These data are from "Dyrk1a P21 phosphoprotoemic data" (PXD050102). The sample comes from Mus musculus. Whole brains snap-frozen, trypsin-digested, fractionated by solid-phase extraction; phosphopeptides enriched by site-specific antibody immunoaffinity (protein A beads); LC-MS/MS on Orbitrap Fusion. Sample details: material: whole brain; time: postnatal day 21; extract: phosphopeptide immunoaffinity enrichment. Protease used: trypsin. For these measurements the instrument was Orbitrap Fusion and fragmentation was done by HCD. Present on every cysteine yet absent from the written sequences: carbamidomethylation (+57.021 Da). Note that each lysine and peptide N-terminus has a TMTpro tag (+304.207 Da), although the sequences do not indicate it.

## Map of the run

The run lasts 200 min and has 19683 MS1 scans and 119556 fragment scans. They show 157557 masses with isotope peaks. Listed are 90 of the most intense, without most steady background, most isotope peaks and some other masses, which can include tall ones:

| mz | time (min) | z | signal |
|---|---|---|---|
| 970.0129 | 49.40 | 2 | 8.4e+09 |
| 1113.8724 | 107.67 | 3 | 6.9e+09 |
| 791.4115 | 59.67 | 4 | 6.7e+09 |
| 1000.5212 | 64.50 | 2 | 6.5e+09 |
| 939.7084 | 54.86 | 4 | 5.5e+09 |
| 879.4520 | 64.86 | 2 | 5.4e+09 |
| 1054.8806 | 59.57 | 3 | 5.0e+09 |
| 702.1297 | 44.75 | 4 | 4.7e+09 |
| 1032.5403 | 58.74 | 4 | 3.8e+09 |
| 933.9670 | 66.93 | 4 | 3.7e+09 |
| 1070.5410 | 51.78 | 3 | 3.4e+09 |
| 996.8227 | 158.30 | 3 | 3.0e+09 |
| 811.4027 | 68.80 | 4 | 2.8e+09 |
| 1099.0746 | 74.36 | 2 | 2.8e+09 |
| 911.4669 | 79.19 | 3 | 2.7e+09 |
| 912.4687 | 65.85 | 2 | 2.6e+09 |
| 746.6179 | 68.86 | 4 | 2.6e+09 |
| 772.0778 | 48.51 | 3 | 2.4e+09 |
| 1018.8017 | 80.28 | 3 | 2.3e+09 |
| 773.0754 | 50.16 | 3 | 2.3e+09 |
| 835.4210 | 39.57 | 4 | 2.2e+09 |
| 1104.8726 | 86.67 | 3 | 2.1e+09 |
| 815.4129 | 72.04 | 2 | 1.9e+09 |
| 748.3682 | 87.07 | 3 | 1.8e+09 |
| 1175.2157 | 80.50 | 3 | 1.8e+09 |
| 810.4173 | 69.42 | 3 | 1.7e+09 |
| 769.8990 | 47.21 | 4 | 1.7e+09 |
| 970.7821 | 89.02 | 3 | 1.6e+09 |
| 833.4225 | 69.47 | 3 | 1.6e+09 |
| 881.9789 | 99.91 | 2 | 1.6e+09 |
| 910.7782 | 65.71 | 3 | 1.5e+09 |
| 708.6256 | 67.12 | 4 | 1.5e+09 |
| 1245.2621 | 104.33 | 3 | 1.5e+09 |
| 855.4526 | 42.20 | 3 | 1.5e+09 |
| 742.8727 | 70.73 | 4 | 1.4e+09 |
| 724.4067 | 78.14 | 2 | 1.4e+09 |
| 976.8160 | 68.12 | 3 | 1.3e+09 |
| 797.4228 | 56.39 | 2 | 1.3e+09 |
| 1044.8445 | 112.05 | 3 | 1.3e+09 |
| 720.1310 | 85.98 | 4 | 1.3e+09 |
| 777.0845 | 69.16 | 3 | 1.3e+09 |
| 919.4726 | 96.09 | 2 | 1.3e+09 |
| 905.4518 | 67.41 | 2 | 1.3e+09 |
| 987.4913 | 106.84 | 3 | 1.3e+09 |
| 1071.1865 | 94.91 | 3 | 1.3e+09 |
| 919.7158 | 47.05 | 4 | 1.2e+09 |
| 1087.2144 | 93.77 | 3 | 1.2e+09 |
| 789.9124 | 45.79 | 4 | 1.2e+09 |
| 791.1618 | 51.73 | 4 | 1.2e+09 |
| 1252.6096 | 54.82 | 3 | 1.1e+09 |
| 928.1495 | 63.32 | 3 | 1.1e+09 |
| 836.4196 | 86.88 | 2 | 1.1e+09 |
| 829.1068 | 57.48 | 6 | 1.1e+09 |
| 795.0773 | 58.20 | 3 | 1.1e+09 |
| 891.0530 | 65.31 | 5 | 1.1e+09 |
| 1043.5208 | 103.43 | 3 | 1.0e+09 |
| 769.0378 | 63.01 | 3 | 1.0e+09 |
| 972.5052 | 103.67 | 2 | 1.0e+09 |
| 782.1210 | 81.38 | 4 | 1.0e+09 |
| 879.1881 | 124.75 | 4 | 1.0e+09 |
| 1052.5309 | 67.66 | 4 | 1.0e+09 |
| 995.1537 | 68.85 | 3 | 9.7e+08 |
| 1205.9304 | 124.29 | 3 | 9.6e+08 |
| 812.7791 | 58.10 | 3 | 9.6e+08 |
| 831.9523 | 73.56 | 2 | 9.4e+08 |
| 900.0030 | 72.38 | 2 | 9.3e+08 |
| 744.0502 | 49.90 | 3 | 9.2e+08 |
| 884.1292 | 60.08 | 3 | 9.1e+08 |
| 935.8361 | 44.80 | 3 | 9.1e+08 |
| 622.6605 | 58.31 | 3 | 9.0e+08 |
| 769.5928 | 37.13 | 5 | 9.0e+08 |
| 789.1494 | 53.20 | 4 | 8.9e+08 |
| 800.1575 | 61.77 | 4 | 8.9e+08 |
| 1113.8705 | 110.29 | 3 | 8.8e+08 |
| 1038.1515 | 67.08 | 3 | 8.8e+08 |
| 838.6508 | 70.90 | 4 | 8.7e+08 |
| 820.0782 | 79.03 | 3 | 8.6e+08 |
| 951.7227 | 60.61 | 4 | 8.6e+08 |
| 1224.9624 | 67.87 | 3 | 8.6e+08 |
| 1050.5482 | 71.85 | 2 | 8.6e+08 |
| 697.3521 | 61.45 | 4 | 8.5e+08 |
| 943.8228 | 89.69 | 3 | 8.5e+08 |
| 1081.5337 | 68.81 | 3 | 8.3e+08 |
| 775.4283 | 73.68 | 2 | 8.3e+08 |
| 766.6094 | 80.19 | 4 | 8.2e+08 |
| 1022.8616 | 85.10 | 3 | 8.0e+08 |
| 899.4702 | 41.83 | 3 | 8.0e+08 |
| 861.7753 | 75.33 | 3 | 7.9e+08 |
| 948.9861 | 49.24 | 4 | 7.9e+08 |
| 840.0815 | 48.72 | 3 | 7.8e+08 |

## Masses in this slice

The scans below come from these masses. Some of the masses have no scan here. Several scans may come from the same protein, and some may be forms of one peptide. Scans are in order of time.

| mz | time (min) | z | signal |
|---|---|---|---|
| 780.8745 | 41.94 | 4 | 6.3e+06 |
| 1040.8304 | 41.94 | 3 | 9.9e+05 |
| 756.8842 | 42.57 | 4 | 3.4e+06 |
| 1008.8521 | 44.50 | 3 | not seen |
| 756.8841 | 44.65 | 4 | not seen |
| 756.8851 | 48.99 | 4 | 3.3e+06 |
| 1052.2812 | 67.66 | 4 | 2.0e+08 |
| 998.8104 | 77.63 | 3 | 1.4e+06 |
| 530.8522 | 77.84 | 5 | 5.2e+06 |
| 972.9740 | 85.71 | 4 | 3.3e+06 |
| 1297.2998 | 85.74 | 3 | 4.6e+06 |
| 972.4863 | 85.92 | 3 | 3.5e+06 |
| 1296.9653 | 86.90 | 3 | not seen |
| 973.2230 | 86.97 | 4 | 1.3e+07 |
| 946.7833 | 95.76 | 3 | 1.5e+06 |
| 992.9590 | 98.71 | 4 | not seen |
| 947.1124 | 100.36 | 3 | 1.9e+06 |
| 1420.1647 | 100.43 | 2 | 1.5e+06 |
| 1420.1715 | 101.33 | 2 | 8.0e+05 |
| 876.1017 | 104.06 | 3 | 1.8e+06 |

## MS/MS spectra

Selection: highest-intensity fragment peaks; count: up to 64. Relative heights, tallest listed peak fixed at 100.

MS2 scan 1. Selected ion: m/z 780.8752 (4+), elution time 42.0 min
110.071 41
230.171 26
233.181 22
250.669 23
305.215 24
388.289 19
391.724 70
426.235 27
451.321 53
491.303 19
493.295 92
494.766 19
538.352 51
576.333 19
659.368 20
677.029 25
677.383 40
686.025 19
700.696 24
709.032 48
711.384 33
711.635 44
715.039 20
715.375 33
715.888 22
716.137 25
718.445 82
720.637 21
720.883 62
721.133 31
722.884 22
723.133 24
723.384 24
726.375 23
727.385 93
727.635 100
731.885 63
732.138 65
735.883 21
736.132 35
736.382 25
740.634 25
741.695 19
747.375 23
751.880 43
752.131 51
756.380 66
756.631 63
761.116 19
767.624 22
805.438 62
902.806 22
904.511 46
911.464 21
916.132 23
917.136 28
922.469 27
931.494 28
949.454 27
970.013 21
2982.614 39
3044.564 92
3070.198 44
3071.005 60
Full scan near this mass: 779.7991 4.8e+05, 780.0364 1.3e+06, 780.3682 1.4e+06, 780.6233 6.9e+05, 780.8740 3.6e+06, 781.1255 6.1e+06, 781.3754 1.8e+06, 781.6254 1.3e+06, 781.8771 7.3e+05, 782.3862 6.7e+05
Peak labels:
m/z 451.321: y1 +K
m/z 538.352: y2 +S
m/z 391.724: y4++ +PM(ox)
m/z 493.295: b2 +ST
m/z 677.383: b4 +PS
m/z 805.438: b5 +Q
m/z 904.511: b6 +V
m/z 718.445: y4-CH4SO
m/z 426.235: y5-H3PO4++
m/z 494.766: y6-H3PO4++
m/z 659.368: b4-H2O
m/z 756.380: precursor-H3PO4++++
m/z 110.071: immonium H
m/z 305.215: whole tag
m/z 756.631: precursor-H3PO4++++ 13C
Potential peptides:
* STPSQVTS(ph)EEKDGHS(ph)PM(ox)SK (prob. 85%)
* STPSQVT(ph)SEEKDGHS(ph)PM(ox)SK (prob. 15%)
The site of the modification is ambiguous.
Protein: Microtubule-associated protein 1A (Map1a, Q9QYR6)

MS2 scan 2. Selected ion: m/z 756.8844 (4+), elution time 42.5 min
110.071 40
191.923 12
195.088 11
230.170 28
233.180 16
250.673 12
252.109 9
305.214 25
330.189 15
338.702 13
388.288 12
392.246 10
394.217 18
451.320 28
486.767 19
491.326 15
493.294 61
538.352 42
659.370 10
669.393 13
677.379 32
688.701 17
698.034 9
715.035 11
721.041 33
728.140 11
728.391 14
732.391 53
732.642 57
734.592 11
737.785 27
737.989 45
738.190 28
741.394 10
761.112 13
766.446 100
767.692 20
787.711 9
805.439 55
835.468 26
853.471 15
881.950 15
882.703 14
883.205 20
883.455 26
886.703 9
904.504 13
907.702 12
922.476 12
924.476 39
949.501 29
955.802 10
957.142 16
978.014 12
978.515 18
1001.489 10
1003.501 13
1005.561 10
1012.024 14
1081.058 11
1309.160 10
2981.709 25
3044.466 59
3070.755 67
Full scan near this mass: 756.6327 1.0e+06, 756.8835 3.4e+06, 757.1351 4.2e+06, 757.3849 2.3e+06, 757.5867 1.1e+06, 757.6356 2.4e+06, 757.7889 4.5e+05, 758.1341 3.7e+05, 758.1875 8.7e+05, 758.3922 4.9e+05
Against scan 1, this peptide measures about 95.96 Da lighter. Recurring here: that scan's b2, b4, b5, b6, y1 and y2.
Peak labels:
m/z 451.320: y1 +K
m/z 538.352: y2 +S
m/z 669.393: y3 +M
m/z 766.446: y4 +P
m/z 392.246: b1 +S
m/z 493.294: b2 +T
m/z 677.379: b4 +PS
m/z 805.439: b5 +Q
m/z 904.504: b6 +V
m/z 1005.561: b7 +T
m/z 949.501: b12++
m/z 978.014: b13++ +G
m/z 698.034: b14+++ +H
m/z 835.468: y5-H3PO4
m/z 486.767: y6-H3PO4++
m/z 853.471: y10-H3PO4++
m/z 1001.489: y12-H2O++
m/z 1012.024: y13-H3PO4++
m/z 659.370: b4-H2O
m/z 1081.058: b15-H3PO4++
m/z 732.391: precursor-H3PO4++++
m/z 195.088: internal GH
m/z 110.071: immonium H
m/z 305.214: whole tag
m/z 732.642: precursor-H3PO4++++ 13C
m/z 978.515: b13++ 13C
Potential peptides:
* STPSQVTSEEKDGHS(ph)PMSK (prob. 99%)
Protein: Microtubule-associated protein 1A (Map1a, Q9QYR6)

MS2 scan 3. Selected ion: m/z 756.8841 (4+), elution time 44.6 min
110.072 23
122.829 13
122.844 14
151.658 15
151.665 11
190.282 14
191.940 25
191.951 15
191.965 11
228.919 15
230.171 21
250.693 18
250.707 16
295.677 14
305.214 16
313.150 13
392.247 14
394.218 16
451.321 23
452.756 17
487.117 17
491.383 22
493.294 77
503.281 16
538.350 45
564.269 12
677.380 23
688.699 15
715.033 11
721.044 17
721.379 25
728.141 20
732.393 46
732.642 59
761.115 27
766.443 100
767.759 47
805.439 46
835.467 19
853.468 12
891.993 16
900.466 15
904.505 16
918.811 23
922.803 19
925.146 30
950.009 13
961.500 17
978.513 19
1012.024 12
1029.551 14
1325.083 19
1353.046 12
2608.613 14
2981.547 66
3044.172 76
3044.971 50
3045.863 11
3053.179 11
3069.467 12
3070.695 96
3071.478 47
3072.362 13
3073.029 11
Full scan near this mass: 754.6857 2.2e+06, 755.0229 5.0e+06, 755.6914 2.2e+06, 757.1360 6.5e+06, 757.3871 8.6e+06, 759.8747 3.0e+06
The same precursor as scan 2, but 2 min later. Recurring here: scan 2's b1, b2, b4, b5, b6, y1, y2 and y4.
Peak labels:
m/z 451.321: y1 +K
m/z 538.350: y2 +S
m/z 766.443: y4 +PM
m/z 564.269: y7++ +GHS(ph)
m/z 392.247: b1 +S
m/z 493.294: b2 +T
m/z 677.380: b4 +PS
m/z 805.439: b5 +Q
m/z 904.505: b6 +V
m/z 891.993: b11++
m/z 835.467: y5-H3PO4
m/z 1029.551: y7-H3PO4
m/z 853.468: y10-H3PO4++
m/z 961.500: y12-H3PO4++
m/z 1012.024: y13-H3PO4++
m/z 732.393: precursor-H3PO4++++
m/z 313.150: internal PSQ
m/z 110.072: immonium H
m/z 305.214: whole tag
m/z 732.642: precursor-H3PO4++++ 13C
Potential peptides:
* STPSQVTSEEKDGHS(ph)PMSK (prob. 99%)
Protein: Microtubule-associated protein 1A (Map1a, Q9QYR6)

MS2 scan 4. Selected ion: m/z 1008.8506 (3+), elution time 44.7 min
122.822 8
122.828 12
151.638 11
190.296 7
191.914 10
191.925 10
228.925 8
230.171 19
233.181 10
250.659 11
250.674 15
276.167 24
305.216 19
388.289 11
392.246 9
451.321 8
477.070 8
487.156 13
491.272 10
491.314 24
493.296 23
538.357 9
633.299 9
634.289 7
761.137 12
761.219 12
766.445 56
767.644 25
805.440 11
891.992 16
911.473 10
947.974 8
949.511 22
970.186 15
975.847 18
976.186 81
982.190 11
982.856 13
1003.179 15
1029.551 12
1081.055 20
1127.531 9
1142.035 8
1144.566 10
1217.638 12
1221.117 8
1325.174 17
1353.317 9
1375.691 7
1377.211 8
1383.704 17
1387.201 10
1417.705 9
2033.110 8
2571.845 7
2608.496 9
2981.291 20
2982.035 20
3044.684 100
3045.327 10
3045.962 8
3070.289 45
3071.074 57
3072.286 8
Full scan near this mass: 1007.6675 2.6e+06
Same neutral mass as scan 2, in a different charge state, but 2 min later. Recurring here: scan 2's b1, b2, b5, b12++, y1, y2 and y4.
Peak labels:
m/z 451.321: y1 +K
m/z 538.357: y2 +S
m/z 766.445: y4 +PM
m/z 1127.531: y7 +GHS(ph)
m/z 392.246: b1 +S
m/z 493.296: b2 +T
m/z 805.440: b5 +PSQ
m/z 891.992: b11++
m/z 949.511: b12++ +D
m/z 1029.551: y7-H3PO4
m/z 1144.566: y8-H3PO4
m/z 1217.638: y17-H3PO4++
m/z 1081.055: b15-H3PO4++
m/z 976.186: precursor-H3PO4+++
m/z 1003.179: precursor-NH3+++
m/z 305.216: whole tag
Potential peptides:
* STPSQVTSEEKDGHS(ph)PMSK (prob. 90%)
Protein: Microtubule-associated protein 1A (Map1a, Q9QYR6)

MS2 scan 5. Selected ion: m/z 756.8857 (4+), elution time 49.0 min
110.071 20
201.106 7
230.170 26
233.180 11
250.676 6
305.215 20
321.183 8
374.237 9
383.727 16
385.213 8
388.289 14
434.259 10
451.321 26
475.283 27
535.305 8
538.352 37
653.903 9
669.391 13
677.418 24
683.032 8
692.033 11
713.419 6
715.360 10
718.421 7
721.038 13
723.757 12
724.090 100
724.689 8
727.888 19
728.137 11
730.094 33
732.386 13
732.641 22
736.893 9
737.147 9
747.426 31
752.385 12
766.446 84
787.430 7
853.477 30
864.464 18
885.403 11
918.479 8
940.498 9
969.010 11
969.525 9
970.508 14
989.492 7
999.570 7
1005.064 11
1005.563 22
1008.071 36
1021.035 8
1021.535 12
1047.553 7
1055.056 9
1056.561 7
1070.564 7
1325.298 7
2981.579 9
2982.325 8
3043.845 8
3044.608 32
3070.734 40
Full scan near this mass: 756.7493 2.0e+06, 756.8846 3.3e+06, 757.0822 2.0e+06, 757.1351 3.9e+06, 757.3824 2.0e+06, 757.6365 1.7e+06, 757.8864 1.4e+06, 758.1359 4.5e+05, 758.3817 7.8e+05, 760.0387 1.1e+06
Same precursor as scan 2, but 6 min later. A modification may sit on another residue here, which would move the fragments between the two sites. Shared peaks include that scan's y1, y2, y3 and y4.
Peak labels:
m/z 451.321: y1 +K
m/z 538.352: y2 +S
m/z 669.391: y3 +M
m/z 766.446: y4 +P
m/z 383.727: y4++
m/z 853.477: y5 +S
m/z 1047.553: y7 +GH
m/z 970.508: y12++
m/z 1021.035: y13++ +T
m/z 1070.564: y14++ +V
m/z 885.403: b5
m/z 989.492: b12++
m/z 724.689: b14+++ +GH
m/z 918.479: y11-NH3++
m/z 475.283: b2-H3PO4
m/z 787.430: b5-H3PO4
m/z 940.498: b12-H3PO4++
m/z 969.010: b13-H3PO4++
m/z 732.386: precursor-H3PO4++++
m/z 752.385: precursor-H2O++++
m/z 110.071: immonium H
m/z 305.215: whole tag
m/z 732.641: precursor-H3PO4++++ 13C
m/z 1021.535: y13++ 13C
Potential peptides:
* S(ph)TPSQVTSEEKDGHSPMSK (prob. 55%)
* ST(ph)PSQVTSEEKDGHSPMSK (prob. 35%)
The site of the modification is ambiguous.
Protein: Microtubule-associated protein 1A (Map1a, Q9QYR6)

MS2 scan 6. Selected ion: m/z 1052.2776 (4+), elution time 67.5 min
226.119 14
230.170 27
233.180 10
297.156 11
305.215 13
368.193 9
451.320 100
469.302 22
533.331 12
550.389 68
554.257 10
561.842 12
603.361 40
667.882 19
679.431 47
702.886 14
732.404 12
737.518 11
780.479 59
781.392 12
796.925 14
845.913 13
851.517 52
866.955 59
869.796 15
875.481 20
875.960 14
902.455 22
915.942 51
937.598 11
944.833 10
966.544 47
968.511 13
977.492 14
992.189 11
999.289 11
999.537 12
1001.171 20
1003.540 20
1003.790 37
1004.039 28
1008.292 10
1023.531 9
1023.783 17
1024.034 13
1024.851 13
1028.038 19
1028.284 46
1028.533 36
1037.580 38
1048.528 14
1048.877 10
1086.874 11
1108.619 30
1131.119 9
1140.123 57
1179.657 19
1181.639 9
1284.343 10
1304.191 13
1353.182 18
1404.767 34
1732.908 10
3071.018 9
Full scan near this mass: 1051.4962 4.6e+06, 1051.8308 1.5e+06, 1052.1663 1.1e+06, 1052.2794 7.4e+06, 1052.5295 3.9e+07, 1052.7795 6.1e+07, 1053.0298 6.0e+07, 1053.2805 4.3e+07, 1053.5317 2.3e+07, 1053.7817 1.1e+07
Peak labels: -
Potential peptides: unidentified

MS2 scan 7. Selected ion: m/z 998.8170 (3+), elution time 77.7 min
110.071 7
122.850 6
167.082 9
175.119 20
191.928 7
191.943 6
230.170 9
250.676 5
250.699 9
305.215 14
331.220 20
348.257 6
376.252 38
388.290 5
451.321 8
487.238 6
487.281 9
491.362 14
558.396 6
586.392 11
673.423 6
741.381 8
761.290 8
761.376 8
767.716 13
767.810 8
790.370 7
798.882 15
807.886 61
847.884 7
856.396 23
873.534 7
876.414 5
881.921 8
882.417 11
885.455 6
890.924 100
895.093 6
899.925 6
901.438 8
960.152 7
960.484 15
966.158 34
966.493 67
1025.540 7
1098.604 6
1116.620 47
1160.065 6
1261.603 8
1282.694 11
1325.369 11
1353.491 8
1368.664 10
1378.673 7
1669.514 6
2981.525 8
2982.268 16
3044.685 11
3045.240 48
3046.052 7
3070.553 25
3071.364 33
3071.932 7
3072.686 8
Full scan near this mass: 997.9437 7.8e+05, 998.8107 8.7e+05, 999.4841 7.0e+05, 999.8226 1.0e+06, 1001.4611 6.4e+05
Peak labels:
m/z 175.119: y1 +R
m/z 331.220: y2 +R
m/z 807.886: y15++
m/z 376.252: b1 +A
m/z 586.392: b3 +PI
m/z 673.423: b4 +S
m/z 873.534: b6 +LS
m/z 1116.620: b8 +QD
m/z 798.882: y15-H2O++
m/z 890.924: y17-H3PO4++
m/z 1098.604: b8-H2O
m/z 1282.694: b10-H3PO4
m/z 348.257: a1
m/z 558.396: a3
m/z 966.158: precursor-H3PO4+++
m/z 305.215: whole tag
m/z 966.493: precursor-H3PO4+++ 13C
Potential peptides:
* APISLSQDPS(ph)PPLNGSTTSCGPDRR (prob. 70%)
* APISLSQDPSPPLNGS(ph)TTSCGPDRR (prob. 5%)
* APISLSQDPSPPLNGSTTS(ph)CGPDRR (prob. 5%)
The site of the modification is ambiguous.
Protein: Microtubule-associated protein 1A (Map1a, Q9QYR6)

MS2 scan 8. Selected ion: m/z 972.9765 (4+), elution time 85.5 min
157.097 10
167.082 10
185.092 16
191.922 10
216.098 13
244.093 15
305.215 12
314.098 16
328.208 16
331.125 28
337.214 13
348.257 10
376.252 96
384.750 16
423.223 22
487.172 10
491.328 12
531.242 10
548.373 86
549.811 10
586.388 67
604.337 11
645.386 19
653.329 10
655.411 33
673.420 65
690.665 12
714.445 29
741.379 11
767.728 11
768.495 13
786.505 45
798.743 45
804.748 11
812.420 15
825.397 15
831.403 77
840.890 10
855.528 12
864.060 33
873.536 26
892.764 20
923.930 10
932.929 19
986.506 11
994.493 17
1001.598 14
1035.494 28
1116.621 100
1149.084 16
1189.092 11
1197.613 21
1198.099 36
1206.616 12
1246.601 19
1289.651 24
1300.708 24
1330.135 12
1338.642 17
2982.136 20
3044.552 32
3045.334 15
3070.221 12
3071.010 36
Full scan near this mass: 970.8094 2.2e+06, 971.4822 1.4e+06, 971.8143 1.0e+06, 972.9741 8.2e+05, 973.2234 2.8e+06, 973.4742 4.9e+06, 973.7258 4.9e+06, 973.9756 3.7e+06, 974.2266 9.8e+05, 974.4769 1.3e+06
Peak labels:
m/z 548.373: y2 +PK
m/z 812.420: y4 +PS(ph)
m/z 653.329: y7++ +RRT(ph)
m/z 376.252: b1 +A
m/z 586.388: b3 +PI
m/z 673.420: b4 +S
m/z 786.505: b5 +L
m/z 873.536: b6 +S
m/z 1001.598: b7 +Q
m/z 1116.621: b8 +D
m/z 1300.708: b10 +PS
m/z 714.445: y4-H3PO4
m/z 604.337: y7-H3PO4++
m/z 1035.494: y16-H3PO4++
m/z 655.411: b4-H2O
m/z 768.495: b5-H2O
m/z 855.528: b6-H2O
m/z 348.257: a1
m/z 157.097: internal PS-CO
m/z 167.082: internal PS-H2O
m/z 185.092: internal PS
m/z 216.098: internal SQ
m/z 244.093: internal QD
m/z 331.125: internal SQD
m/z 305.215: whole tag
Potential peptides:
* APISLSQDPSPPLNGSTTSCGPDRRT(ph)PS(ph)PK (prob. 90%)
Protein: Microtubule-associated protein 1A (Map1a, Q9QYR6)

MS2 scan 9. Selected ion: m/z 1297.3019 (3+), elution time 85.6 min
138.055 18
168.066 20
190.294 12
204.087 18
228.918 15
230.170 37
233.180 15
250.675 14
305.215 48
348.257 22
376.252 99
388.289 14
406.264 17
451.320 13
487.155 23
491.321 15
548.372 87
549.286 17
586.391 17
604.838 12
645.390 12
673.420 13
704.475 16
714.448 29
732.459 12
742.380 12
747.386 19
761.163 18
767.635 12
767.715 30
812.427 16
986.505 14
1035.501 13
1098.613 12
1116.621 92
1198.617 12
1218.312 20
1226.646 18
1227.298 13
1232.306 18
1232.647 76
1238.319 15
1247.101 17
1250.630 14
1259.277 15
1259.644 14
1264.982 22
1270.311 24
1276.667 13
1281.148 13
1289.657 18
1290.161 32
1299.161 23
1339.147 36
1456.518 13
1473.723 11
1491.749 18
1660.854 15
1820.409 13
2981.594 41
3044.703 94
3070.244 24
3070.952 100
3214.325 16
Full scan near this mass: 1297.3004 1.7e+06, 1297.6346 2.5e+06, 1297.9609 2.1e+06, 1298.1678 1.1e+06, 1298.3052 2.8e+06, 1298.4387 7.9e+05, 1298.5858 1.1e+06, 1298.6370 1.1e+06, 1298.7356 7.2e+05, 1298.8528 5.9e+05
Peak labels:
m/z 451.320: y1 +K
m/z 548.372: y2 +P
m/z 812.427: y4 +PS(ph)
m/z 376.252: b1 +A
m/z 586.391: b3 +PI
m/z 673.420: b4 +S
m/z 1116.621: b8
m/z 714.448: y4-H3PO4
m/z 1035.501: y16-H3PO4++
m/z 1098.613: b8-H2O
m/z 348.257: a1
m/z 305.215: whole tag
Potential peptides:
* APISLSQDPSPPLNGSTTSCGPDRRT(ph)PS(ph)PK isolated at M+1 (prob. 25%)
* APISLSQDPS(ph)PPLNGSTTSCGPDRRTPS(ph)PK isolated at M+1 (prob. 10%)
* APISLSQDPS(ph)PPLNGSTTSCGPDRRT(ph)PSPK isolated at M+1 (prob. 5%)
* APISLSQDPSPPLN(deam)GS(ph)TTSCGPDRRTPS(ph)PK (prob. 5%)
Protein: Microtubule-associated protein 1A (Map1a, Q9QYR6), if the peptide is right

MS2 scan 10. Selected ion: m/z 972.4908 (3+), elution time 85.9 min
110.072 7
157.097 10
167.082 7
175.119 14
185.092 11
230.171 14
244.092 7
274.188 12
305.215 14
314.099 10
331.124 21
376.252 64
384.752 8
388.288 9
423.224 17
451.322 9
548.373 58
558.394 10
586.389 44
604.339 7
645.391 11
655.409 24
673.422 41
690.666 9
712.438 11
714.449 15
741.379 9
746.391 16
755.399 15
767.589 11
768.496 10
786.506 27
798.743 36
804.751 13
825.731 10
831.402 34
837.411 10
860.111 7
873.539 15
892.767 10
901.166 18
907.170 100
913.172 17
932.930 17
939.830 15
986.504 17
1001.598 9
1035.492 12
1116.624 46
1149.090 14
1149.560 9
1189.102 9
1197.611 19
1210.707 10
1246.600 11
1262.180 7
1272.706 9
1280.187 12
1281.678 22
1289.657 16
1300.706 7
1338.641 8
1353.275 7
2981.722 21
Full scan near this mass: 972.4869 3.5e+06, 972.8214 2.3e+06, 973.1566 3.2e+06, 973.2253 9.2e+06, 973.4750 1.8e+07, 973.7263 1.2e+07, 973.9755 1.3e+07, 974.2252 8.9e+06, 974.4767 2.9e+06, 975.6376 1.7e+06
Peak labels:
m/z 175.119: y1 +R
m/z 376.252: b1 +A
m/z 586.389: b3 +PI
m/z 673.422: b4 +S
m/z 786.506: b5 +L
m/z 873.539: b6 +S
m/z 1001.598: b7 +Q
m/z 1116.624: b8 +D
m/z 1300.706: b10 +PS
m/z 655.409: b4-H2O
m/z 768.496: b5-H2O
m/z 558.394: a3
m/z 1272.706: a10
m/z 331.124: internal SQD
m/z 423.224: internal PPLN(deam)
m/z 305.215: whole tag
Potential peptides:
* APISLSQDPSPPLN(deam)GSTTSCGPDRR (prob. 45%)
* APISLSQDPSPPLNGSTTSCGPDRR isolated at M+1 (prob. 45%)
Deamidation and a 13C precursor both add about 1 Da.
Protein: Microtubule-associated protein 1A (Map1a, Q9QYR6)

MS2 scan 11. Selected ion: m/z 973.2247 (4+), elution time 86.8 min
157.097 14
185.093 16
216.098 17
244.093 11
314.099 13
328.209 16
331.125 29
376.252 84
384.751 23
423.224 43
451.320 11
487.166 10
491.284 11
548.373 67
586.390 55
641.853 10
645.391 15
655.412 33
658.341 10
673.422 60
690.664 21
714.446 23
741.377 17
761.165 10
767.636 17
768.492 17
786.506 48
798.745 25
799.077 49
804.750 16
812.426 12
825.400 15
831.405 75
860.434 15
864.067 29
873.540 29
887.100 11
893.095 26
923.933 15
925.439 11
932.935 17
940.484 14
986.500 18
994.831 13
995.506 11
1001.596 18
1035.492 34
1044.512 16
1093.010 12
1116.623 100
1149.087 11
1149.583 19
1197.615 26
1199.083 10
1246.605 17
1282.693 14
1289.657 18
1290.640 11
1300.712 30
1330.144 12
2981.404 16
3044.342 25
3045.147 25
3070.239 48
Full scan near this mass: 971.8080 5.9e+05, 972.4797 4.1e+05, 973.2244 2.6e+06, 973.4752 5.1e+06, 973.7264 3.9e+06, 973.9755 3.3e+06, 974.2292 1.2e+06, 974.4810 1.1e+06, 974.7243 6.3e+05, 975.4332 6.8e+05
Compared with scan 8, this peptide measures about 0.99 Da heavier. Recurring here: that scan's b4, b5, b6, b7, b8, b10, y2 and y4.
Peak labels:
m/z 451.320: y1 +K
m/z 548.373: y2 +P
m/z 812.426: y4 +PS(ph)
m/z 864.067: y20+++
m/z 376.252: b1 +A
m/z 586.390: b3 +PI
m/z 673.422: b4 +S
m/z 786.506: b5 +L
m/z 873.540: b6 +S
m/z 1001.596: b7 +Q
m/z 1116.623: b8 +D
m/z 1300.712: b10 +PS
m/z 714.446: y4-H3PO4
m/z 1035.492: y16-H3PO4++
m/z 1093.010: y17-H3PO4++
m/z 1246.605: y20-H3PO4++
m/z 655.412: b4-H2O
m/z 768.492: b5-H2O
m/z 1282.693: b10-H2O
m/z 157.097: internal PS-CO
m/z 185.093: internal PS
m/z 216.098: internal SQ
m/z 244.093: internal QD
m/z 331.125: internal SQD
m/z 423.224: internal PPLN(deam)
Potential peptides:
* APISLSQDPSPPLN(deam)GS(ph)TTSCGPDRRTPS(ph)PK (prob. 80%)
Protein: Microtubule-associated protein 1A (Map1a, Q9QYR6), if the peptide is right

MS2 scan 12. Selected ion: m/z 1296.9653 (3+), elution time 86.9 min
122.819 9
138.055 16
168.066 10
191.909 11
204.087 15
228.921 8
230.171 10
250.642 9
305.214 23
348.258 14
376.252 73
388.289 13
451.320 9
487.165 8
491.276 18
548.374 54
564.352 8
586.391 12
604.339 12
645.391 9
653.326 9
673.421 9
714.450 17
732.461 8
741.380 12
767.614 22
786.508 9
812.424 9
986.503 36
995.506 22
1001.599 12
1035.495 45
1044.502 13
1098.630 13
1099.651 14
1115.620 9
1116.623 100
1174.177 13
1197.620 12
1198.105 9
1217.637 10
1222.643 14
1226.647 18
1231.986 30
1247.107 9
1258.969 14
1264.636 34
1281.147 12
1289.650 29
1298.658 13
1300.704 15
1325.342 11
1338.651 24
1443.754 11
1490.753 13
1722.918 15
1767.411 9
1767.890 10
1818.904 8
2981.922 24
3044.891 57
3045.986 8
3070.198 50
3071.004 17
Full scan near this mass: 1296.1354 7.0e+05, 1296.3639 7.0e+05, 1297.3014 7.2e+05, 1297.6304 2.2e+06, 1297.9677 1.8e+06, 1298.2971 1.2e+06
The same neutral mass as scan 8, in a different charge state. Shared peaks include scan 8's b4, b5, b7, b8, b10, y2, y4 and y7++.
Peak labels:
m/z 451.320: y1 +K
m/z 548.374: y2 +P
m/z 812.424: y4 +PS(ph)
m/z 653.326: y7++ +RRT(ph)
m/z 376.252: b1 +A
m/z 586.391: b3 +PI
m/z 673.421: b4 +S
m/z 786.508: b5 +L
m/z 1001.599: b7 +SQ
m/z 1116.623: b8 +D
m/z 1300.704: b10 +PS
m/z 714.450: y4-H3PO4
m/z 604.339: y7-H3PO4++
m/z 1035.495: y16-H3PO4++
m/z 348.258: a1
m/z 305.214: whole tag
Potential peptides:
* APISLSQDPSPPLNGSTTSCGPDRRT(ph)PS(ph)PK (prob. 75%)
* APISLSQDPS(ph)PPLNGSTTSCGPDRRTPS(ph)PK (prob. 5%)
The site of the modification is ambiguous.
Protein: Microtubule-associated protein 1A (Map1a, Q9QYR6), if the peptide is right

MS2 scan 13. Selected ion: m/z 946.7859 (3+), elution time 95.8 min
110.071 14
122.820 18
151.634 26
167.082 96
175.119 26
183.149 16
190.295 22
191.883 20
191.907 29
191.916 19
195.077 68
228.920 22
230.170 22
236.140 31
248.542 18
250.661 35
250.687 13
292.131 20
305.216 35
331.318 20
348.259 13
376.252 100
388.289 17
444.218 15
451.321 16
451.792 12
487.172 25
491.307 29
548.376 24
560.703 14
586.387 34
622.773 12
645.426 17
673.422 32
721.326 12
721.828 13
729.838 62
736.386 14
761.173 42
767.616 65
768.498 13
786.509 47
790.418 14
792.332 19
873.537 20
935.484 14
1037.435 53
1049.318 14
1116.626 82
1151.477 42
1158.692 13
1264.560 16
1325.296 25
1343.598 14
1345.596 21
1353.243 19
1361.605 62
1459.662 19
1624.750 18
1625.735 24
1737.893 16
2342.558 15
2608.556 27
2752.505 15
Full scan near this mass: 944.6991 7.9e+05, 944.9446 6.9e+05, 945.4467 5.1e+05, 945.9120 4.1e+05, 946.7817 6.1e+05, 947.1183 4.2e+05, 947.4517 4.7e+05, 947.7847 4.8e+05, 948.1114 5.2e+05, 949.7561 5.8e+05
Relative to scan 8, this peptide measures about 1050.54 Da lighter. Shared peaks include that scan's b1, b3, b4, b5, b6 and b8.
Peak labels:
m/z 175.119: y1 +R
m/z 444.218: y4 +GPD
m/z 792.332: y7 +TSC
m/z 1037.435: y10 +GST
m/z 1151.477: y11 +N
m/z 1264.560: y12 +L
m/z 1361.605: y13 +P
m/z 729.838: y14++ +P
m/z 376.252: b1 +A
m/z 586.387: b3 +PI
m/z 673.422: b4 +S
m/z 786.509: b5 +L
m/z 873.537: b6 +S
m/z 1116.626: b8 +QD
m/z 1343.598: y13-H2O
m/z 721.326: y14-NH3++
m/z 1624.750: y16-H3PO4
m/z 768.498: b5-H2O
m/z 348.259: a1
m/z 645.426: a4
m/z 305.216: whole tag
m/z 721.828: y14-NH3++ 13C
Potential peptides:
* APISLSQDPS(ph)PPLNGSTTSCGPDR (prob. 99%)
Protein: Microtubule-associated protein 1A (Map1a, Q9QYR6)

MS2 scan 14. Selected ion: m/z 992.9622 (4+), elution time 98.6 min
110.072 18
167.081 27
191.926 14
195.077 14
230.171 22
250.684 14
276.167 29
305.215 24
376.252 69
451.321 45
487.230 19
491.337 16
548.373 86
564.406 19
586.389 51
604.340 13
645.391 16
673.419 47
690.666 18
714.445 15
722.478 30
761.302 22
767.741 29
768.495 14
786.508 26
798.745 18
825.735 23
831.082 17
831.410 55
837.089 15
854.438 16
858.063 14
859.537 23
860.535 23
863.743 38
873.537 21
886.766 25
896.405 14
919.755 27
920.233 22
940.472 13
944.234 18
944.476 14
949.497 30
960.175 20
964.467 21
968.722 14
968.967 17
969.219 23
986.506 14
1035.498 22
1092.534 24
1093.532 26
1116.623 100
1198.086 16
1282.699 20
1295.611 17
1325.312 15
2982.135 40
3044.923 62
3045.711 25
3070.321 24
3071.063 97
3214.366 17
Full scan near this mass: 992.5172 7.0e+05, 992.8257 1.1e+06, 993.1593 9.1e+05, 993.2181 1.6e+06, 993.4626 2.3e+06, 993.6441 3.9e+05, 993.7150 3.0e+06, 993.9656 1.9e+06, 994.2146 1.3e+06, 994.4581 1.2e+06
Compared with scan 8, this peptide measures about 79.94 Da heavier. The peaks in common include that scan's b1, b3, b4, b5, b6, b8 and y2.
Peak labels:
m/z 451.321: y1 +K
m/z 548.373: y2 +P
m/z 376.252: b1 +A
m/z 586.389: b3 +PI
m/z 673.419: b4 +S
m/z 786.508: b5 +L
m/z 873.537: b6 +S
m/z 1116.623: b8 +QD
m/z 714.445: y4-H3PO4
m/z 604.340: y7-H3PO4++
m/z 1035.498: y16-H3PO4++
m/z 768.495: b5-H2O
m/z 1282.699: b10-H3PO4
m/z 305.215: whole tag
Potential peptides:
* APISLSQDPS(ph)PPLNGSTTSCGPDRRT(ph)PS(ph)PK (prob. 70%)
Protein: Microtubule-associated protein 1A (Map1a, Q9QYR6), if the peptide is right

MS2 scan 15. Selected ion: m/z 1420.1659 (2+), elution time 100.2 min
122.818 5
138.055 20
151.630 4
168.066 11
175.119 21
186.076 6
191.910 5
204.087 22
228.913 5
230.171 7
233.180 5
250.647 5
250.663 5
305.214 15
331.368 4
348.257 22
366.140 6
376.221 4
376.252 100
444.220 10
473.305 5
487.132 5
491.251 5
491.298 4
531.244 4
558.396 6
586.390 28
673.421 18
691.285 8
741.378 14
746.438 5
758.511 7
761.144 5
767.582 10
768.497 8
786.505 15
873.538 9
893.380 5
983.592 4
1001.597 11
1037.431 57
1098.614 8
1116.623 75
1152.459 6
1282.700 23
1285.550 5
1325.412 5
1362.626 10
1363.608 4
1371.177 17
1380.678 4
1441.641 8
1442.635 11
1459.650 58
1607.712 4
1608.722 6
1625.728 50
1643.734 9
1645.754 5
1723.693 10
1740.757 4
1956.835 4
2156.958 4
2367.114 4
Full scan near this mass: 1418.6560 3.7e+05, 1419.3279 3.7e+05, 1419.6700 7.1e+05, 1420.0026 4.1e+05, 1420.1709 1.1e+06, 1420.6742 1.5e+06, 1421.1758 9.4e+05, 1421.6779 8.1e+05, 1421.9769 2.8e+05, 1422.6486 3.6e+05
Compared with scan 13, the neutral mass is about 0.98 Da heavier. The peaks in common include scan 13's b3, b4, b5, b6, b8, y1, y4 and y10. Shifted by that mass: that scan's y11 to 1152.459.
Peak labels:
m/z 175.119: y1 +R
m/z 444.220: y4 +GPD
m/z 691.285: y6 +SC
m/z 893.380: y8 +TT
m/z 1037.431: y10 +GS
m/z 1152.459: y11 +N(deam)
m/z 1459.650: y14 +PPL
m/z 1723.693: y16 +PS(ph)
m/z 376.252: b1 +A
m/z 473.305: b2 +P
m/z 586.390: b3 +I
m/z 673.421: b4 +S
m/z 786.505: b5 +L
m/z 873.538: b6 +S
m/z 1001.597: b7 +Q
m/z 1116.623: b8 +D
m/z 1380.678: b10 +PS(ph)
m/z 1441.641: y14-H2O
m/z 1442.635: y14-NH3
m/z 1625.728: y16-H3PO4
m/z 1740.757: y17-H3PO4
m/z 768.497: b5-H2O
m/z 983.592: b7-H2O
m/z 1098.614: b8-H2O
m/z 1282.700: b10-H3PO4
m/z 348.257: a1
m/z 558.396: a3
m/z 758.511: a5
m/z 1371.177: precursor-H3PO4++
m/z 305.214: whole tag
Potential peptides:
* APISLSQDPS(ph)PPLN(deam)GSTTSCGPDR (prob. 90%)
Protein: Microtubule-associated protein 1A (Map1a, Q9QYR6)

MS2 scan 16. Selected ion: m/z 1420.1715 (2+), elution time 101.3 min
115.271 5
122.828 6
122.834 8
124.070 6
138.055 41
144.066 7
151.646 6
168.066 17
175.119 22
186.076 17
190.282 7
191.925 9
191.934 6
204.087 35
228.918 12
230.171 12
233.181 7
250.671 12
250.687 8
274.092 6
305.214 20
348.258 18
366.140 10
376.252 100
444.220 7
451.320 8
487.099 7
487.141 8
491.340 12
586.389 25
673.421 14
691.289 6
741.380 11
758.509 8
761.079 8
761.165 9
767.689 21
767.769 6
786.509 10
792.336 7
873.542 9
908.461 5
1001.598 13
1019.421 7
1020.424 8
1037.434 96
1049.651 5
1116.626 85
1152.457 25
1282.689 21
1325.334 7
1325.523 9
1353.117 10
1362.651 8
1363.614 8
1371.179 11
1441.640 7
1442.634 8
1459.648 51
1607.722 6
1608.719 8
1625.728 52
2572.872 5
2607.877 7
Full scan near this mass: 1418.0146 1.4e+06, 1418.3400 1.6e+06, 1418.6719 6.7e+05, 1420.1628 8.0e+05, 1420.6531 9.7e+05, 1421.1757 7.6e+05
The same precursor as scan 15. Shared peaks include that scan's b7, b8, y1, y4, y6, y10, y11 and y14.
Peak labels:
m/z 175.119: y1 +R
m/z 444.220: y4 +GPD
m/z 691.289: y6 +SC
m/z 792.336: y7 +T
m/z 1037.434: y10 +GST
m/z 1152.457: y11 +N(deam)
m/z 1459.648: y14 +PPL
m/z 376.252: b1 +A
m/z 586.389: b3 +PI
m/z 673.421: b4 +S
m/z 786.509: b5 +L
m/z 873.542: b6 +S
m/z 1001.598: b7 +Q
m/z 1116.626: b8 +D
m/z 1019.421: y10-H2O
m/z 1441.640: y14-H2O
m/z 1442.634: y14-NH3
m/z 1625.728: y16-H3PO4
m/z 1282.689: b10-H3PO4
m/z 1362.651: b10-H2O
m/z 348.258: a1
m/z 758.509: a5
m/z 1371.179: precursor-H3PO4++
m/z 305.214: whole tag
m/z 1020.424: y10-H2O 13C
Potential peptides:
* APISLSQDPS(ph)PPLN(deam)GSTTSCGPDR (prob. 90%)
Protein: Microtubule-associated protein 1A (Map1a, Q9QYR6)

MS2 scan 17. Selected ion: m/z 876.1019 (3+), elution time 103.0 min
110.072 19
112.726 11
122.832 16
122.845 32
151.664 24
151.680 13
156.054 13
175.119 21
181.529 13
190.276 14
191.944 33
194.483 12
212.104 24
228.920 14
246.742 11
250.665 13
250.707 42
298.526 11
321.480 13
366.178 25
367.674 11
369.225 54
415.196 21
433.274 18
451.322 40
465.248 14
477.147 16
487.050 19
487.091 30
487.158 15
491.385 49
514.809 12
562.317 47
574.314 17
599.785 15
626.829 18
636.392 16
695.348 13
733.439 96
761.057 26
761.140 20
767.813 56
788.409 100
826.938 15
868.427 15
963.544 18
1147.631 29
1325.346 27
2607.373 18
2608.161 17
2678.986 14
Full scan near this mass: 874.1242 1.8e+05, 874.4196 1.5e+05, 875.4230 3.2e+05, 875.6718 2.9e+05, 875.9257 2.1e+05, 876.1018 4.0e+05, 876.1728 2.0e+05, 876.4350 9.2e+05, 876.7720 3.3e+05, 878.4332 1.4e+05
Peak labels:
m/z 175.119: y1 +R
m/z 369.225: y3 +PP
m/z 733.439: y7
m/z 433.274: b1 +Q
m/z 562.317: b2 +E
m/z 788.409: b4 +PE
m/z 963.544: y9-H3PO4
m/z 1147.631: y11-H3PO4
m/z 574.314: y11-H3PO4++
m/z 366.178: internal PGPN
m/z 465.248: internal PGPNV
Potential peptides:
* QEPEPGPNVEPSFT(ph)PPAVPPR (prob. 85%)
* QEPEPGPNVEPS(ph)FTPPAVPPR (prob. 5%)
The site of the modification is ambiguous.
Protein: Microtubule-associated protein 1A (Map1a, Q9QYR6)

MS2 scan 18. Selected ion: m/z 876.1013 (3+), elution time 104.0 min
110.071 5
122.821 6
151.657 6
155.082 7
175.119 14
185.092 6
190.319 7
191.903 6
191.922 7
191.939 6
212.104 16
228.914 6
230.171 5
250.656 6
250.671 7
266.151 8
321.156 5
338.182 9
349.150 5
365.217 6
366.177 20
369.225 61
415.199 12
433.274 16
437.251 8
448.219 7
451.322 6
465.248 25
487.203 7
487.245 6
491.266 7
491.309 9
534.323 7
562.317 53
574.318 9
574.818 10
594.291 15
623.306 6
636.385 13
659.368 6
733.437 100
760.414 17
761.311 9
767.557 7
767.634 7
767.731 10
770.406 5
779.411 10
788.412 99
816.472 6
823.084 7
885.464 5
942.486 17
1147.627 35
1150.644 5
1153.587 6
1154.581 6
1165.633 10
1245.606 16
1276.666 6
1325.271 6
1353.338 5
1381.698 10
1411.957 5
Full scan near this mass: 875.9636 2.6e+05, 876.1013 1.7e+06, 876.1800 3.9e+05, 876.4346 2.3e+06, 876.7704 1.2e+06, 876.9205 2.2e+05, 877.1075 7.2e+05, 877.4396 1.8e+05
Same precursor as scan 17. Recurring here: scan 17's b1, b2, b4, y1, y3 and y7.
Peak labels:
m/z 175.119: y1 +R
m/z 369.225: y3 +PP
m/z 636.385: y6 +PAV
m/z 733.437: y7 +P
m/z 1245.606: y11
m/z 623.306: y11++
m/z 433.274: b1 +Q
m/z 562.317: b2 +E
m/z 659.368: b3 +P
m/z 788.412: b4 +E
m/z 885.464: b5 +P
m/z 942.486: b6 +G
m/z 1153.587: b8 +PN
m/z 1381.698: b10 +VE
m/z 816.472: y8-H3PO4
m/z 1147.627: y11-H3PO4
m/z 574.318: y11-H3PO4++
m/z 1276.666: y12-H3PO4
m/z 770.406: b4-H2O
m/z 534.323: a2
m/z 760.414: a4
m/z 155.082: internal PG
m/z 185.092: internal PS
m/z 212.104: internal PN
m/z 266.151: internal PPA
m/z 365.217: internal PPAV
m/z 366.177: internal PGPN
m/z 465.248: internal PGPNV
m/z 594.291: internal PGPNVE
m/z 574.818: y11-H3PO4++ 13C
m/z 1154.581: b8 13C
Potential peptides:
* QEPEPGPNVEPSFT(ph)PPAVPPR (prob. 95%)
Protein: Microtubule-associated protein 1A (Map1a, Q9QYR6)

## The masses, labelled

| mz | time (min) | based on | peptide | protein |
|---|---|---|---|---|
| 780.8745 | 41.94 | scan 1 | STPSQVTS(ph)EEKDGHS(ph)PM(ox)SK (site uncertain) | Map1a |
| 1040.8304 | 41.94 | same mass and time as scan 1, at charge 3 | STPSQVTS(ph)EEKDGHS(ph)PM(ox)SK (site uncertain) | Map1a |
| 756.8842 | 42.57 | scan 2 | STPSQVTSEEKDGHS(ph)PMSK | Map1a |
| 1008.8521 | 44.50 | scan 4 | STPSQVTSEEKDGHS(ph)PMSK | Map1a |
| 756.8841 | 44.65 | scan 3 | STPSQVTSEEKDGHS(ph)PMSK | Map1a |
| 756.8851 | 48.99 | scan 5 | S(ph)TPSQVTSEEKDGHSPMSK (site uncertain) | Map1a |
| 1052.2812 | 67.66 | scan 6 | no label | - |
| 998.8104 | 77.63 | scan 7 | APISLSQDPS(ph)PPLNGSTTSCGPDRR (site uncertain) | Map1a |
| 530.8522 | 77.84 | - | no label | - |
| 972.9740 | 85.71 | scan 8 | APISLSQDPSPPLNGSTTSCGPDRRT(ph)PS(ph)PK | Map1a |
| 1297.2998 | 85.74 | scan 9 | APISLSQDPSPPLNGSTTSCGPDRRT(ph)PS(ph)PK isolated at M+1 (only a guess) | Map1a, if the peptide is right |
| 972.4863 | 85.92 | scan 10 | APISLSQDPSPPLN(deam)GSTTSCGPDRR (uncertain) | Map1a |
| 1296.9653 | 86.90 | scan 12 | APISLSQDPSPPLNGSTTSCGPDRRT(ph)PS(ph)PK (uncertain) | Map1a, if the peptide is right |
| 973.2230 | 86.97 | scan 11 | APISLSQDPSPPLN(deam)GS(ph)TTSCGPDRRTPS(ph)PK (uncertain) | Map1a, if the peptide is right |
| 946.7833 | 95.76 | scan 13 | APISLSQDPS(ph)PPLNGSTTSCGPDR | Map1a |
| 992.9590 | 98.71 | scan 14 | APISLSQDPS(ph)PPLNGSTTSCGPDRRT(ph)PS(ph)PK (uncertain) | Map1a, if the peptide is right |
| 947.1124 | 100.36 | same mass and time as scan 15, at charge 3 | APISLSQDPS(ph)PPLN(deam)GSTTSCGPDR | Map1a |
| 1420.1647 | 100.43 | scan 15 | APISLSQDPS(ph)PPLN(deam)GSTTSCGPDR | Map1a |
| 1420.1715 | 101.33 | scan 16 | APISLSQDPS(ph)PPLN(deam)GSTTSCGPDR | Map1a |
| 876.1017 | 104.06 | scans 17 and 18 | QEPEPGPNVEPSFT(ph)PPAVPPR | Map1a |

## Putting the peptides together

- Scans 1, 2, 3, 4, 5, 7, 8, 10, 13, 15, 16, 17 and 18: 5 peptides of Microtubule-associated protein 1A (Map1a, Q9QYR6). These scans cover residues 2018-2068 and 2623-2641 of its 2776 residues. Scans 9, 11, 12 and 14 may belong here too.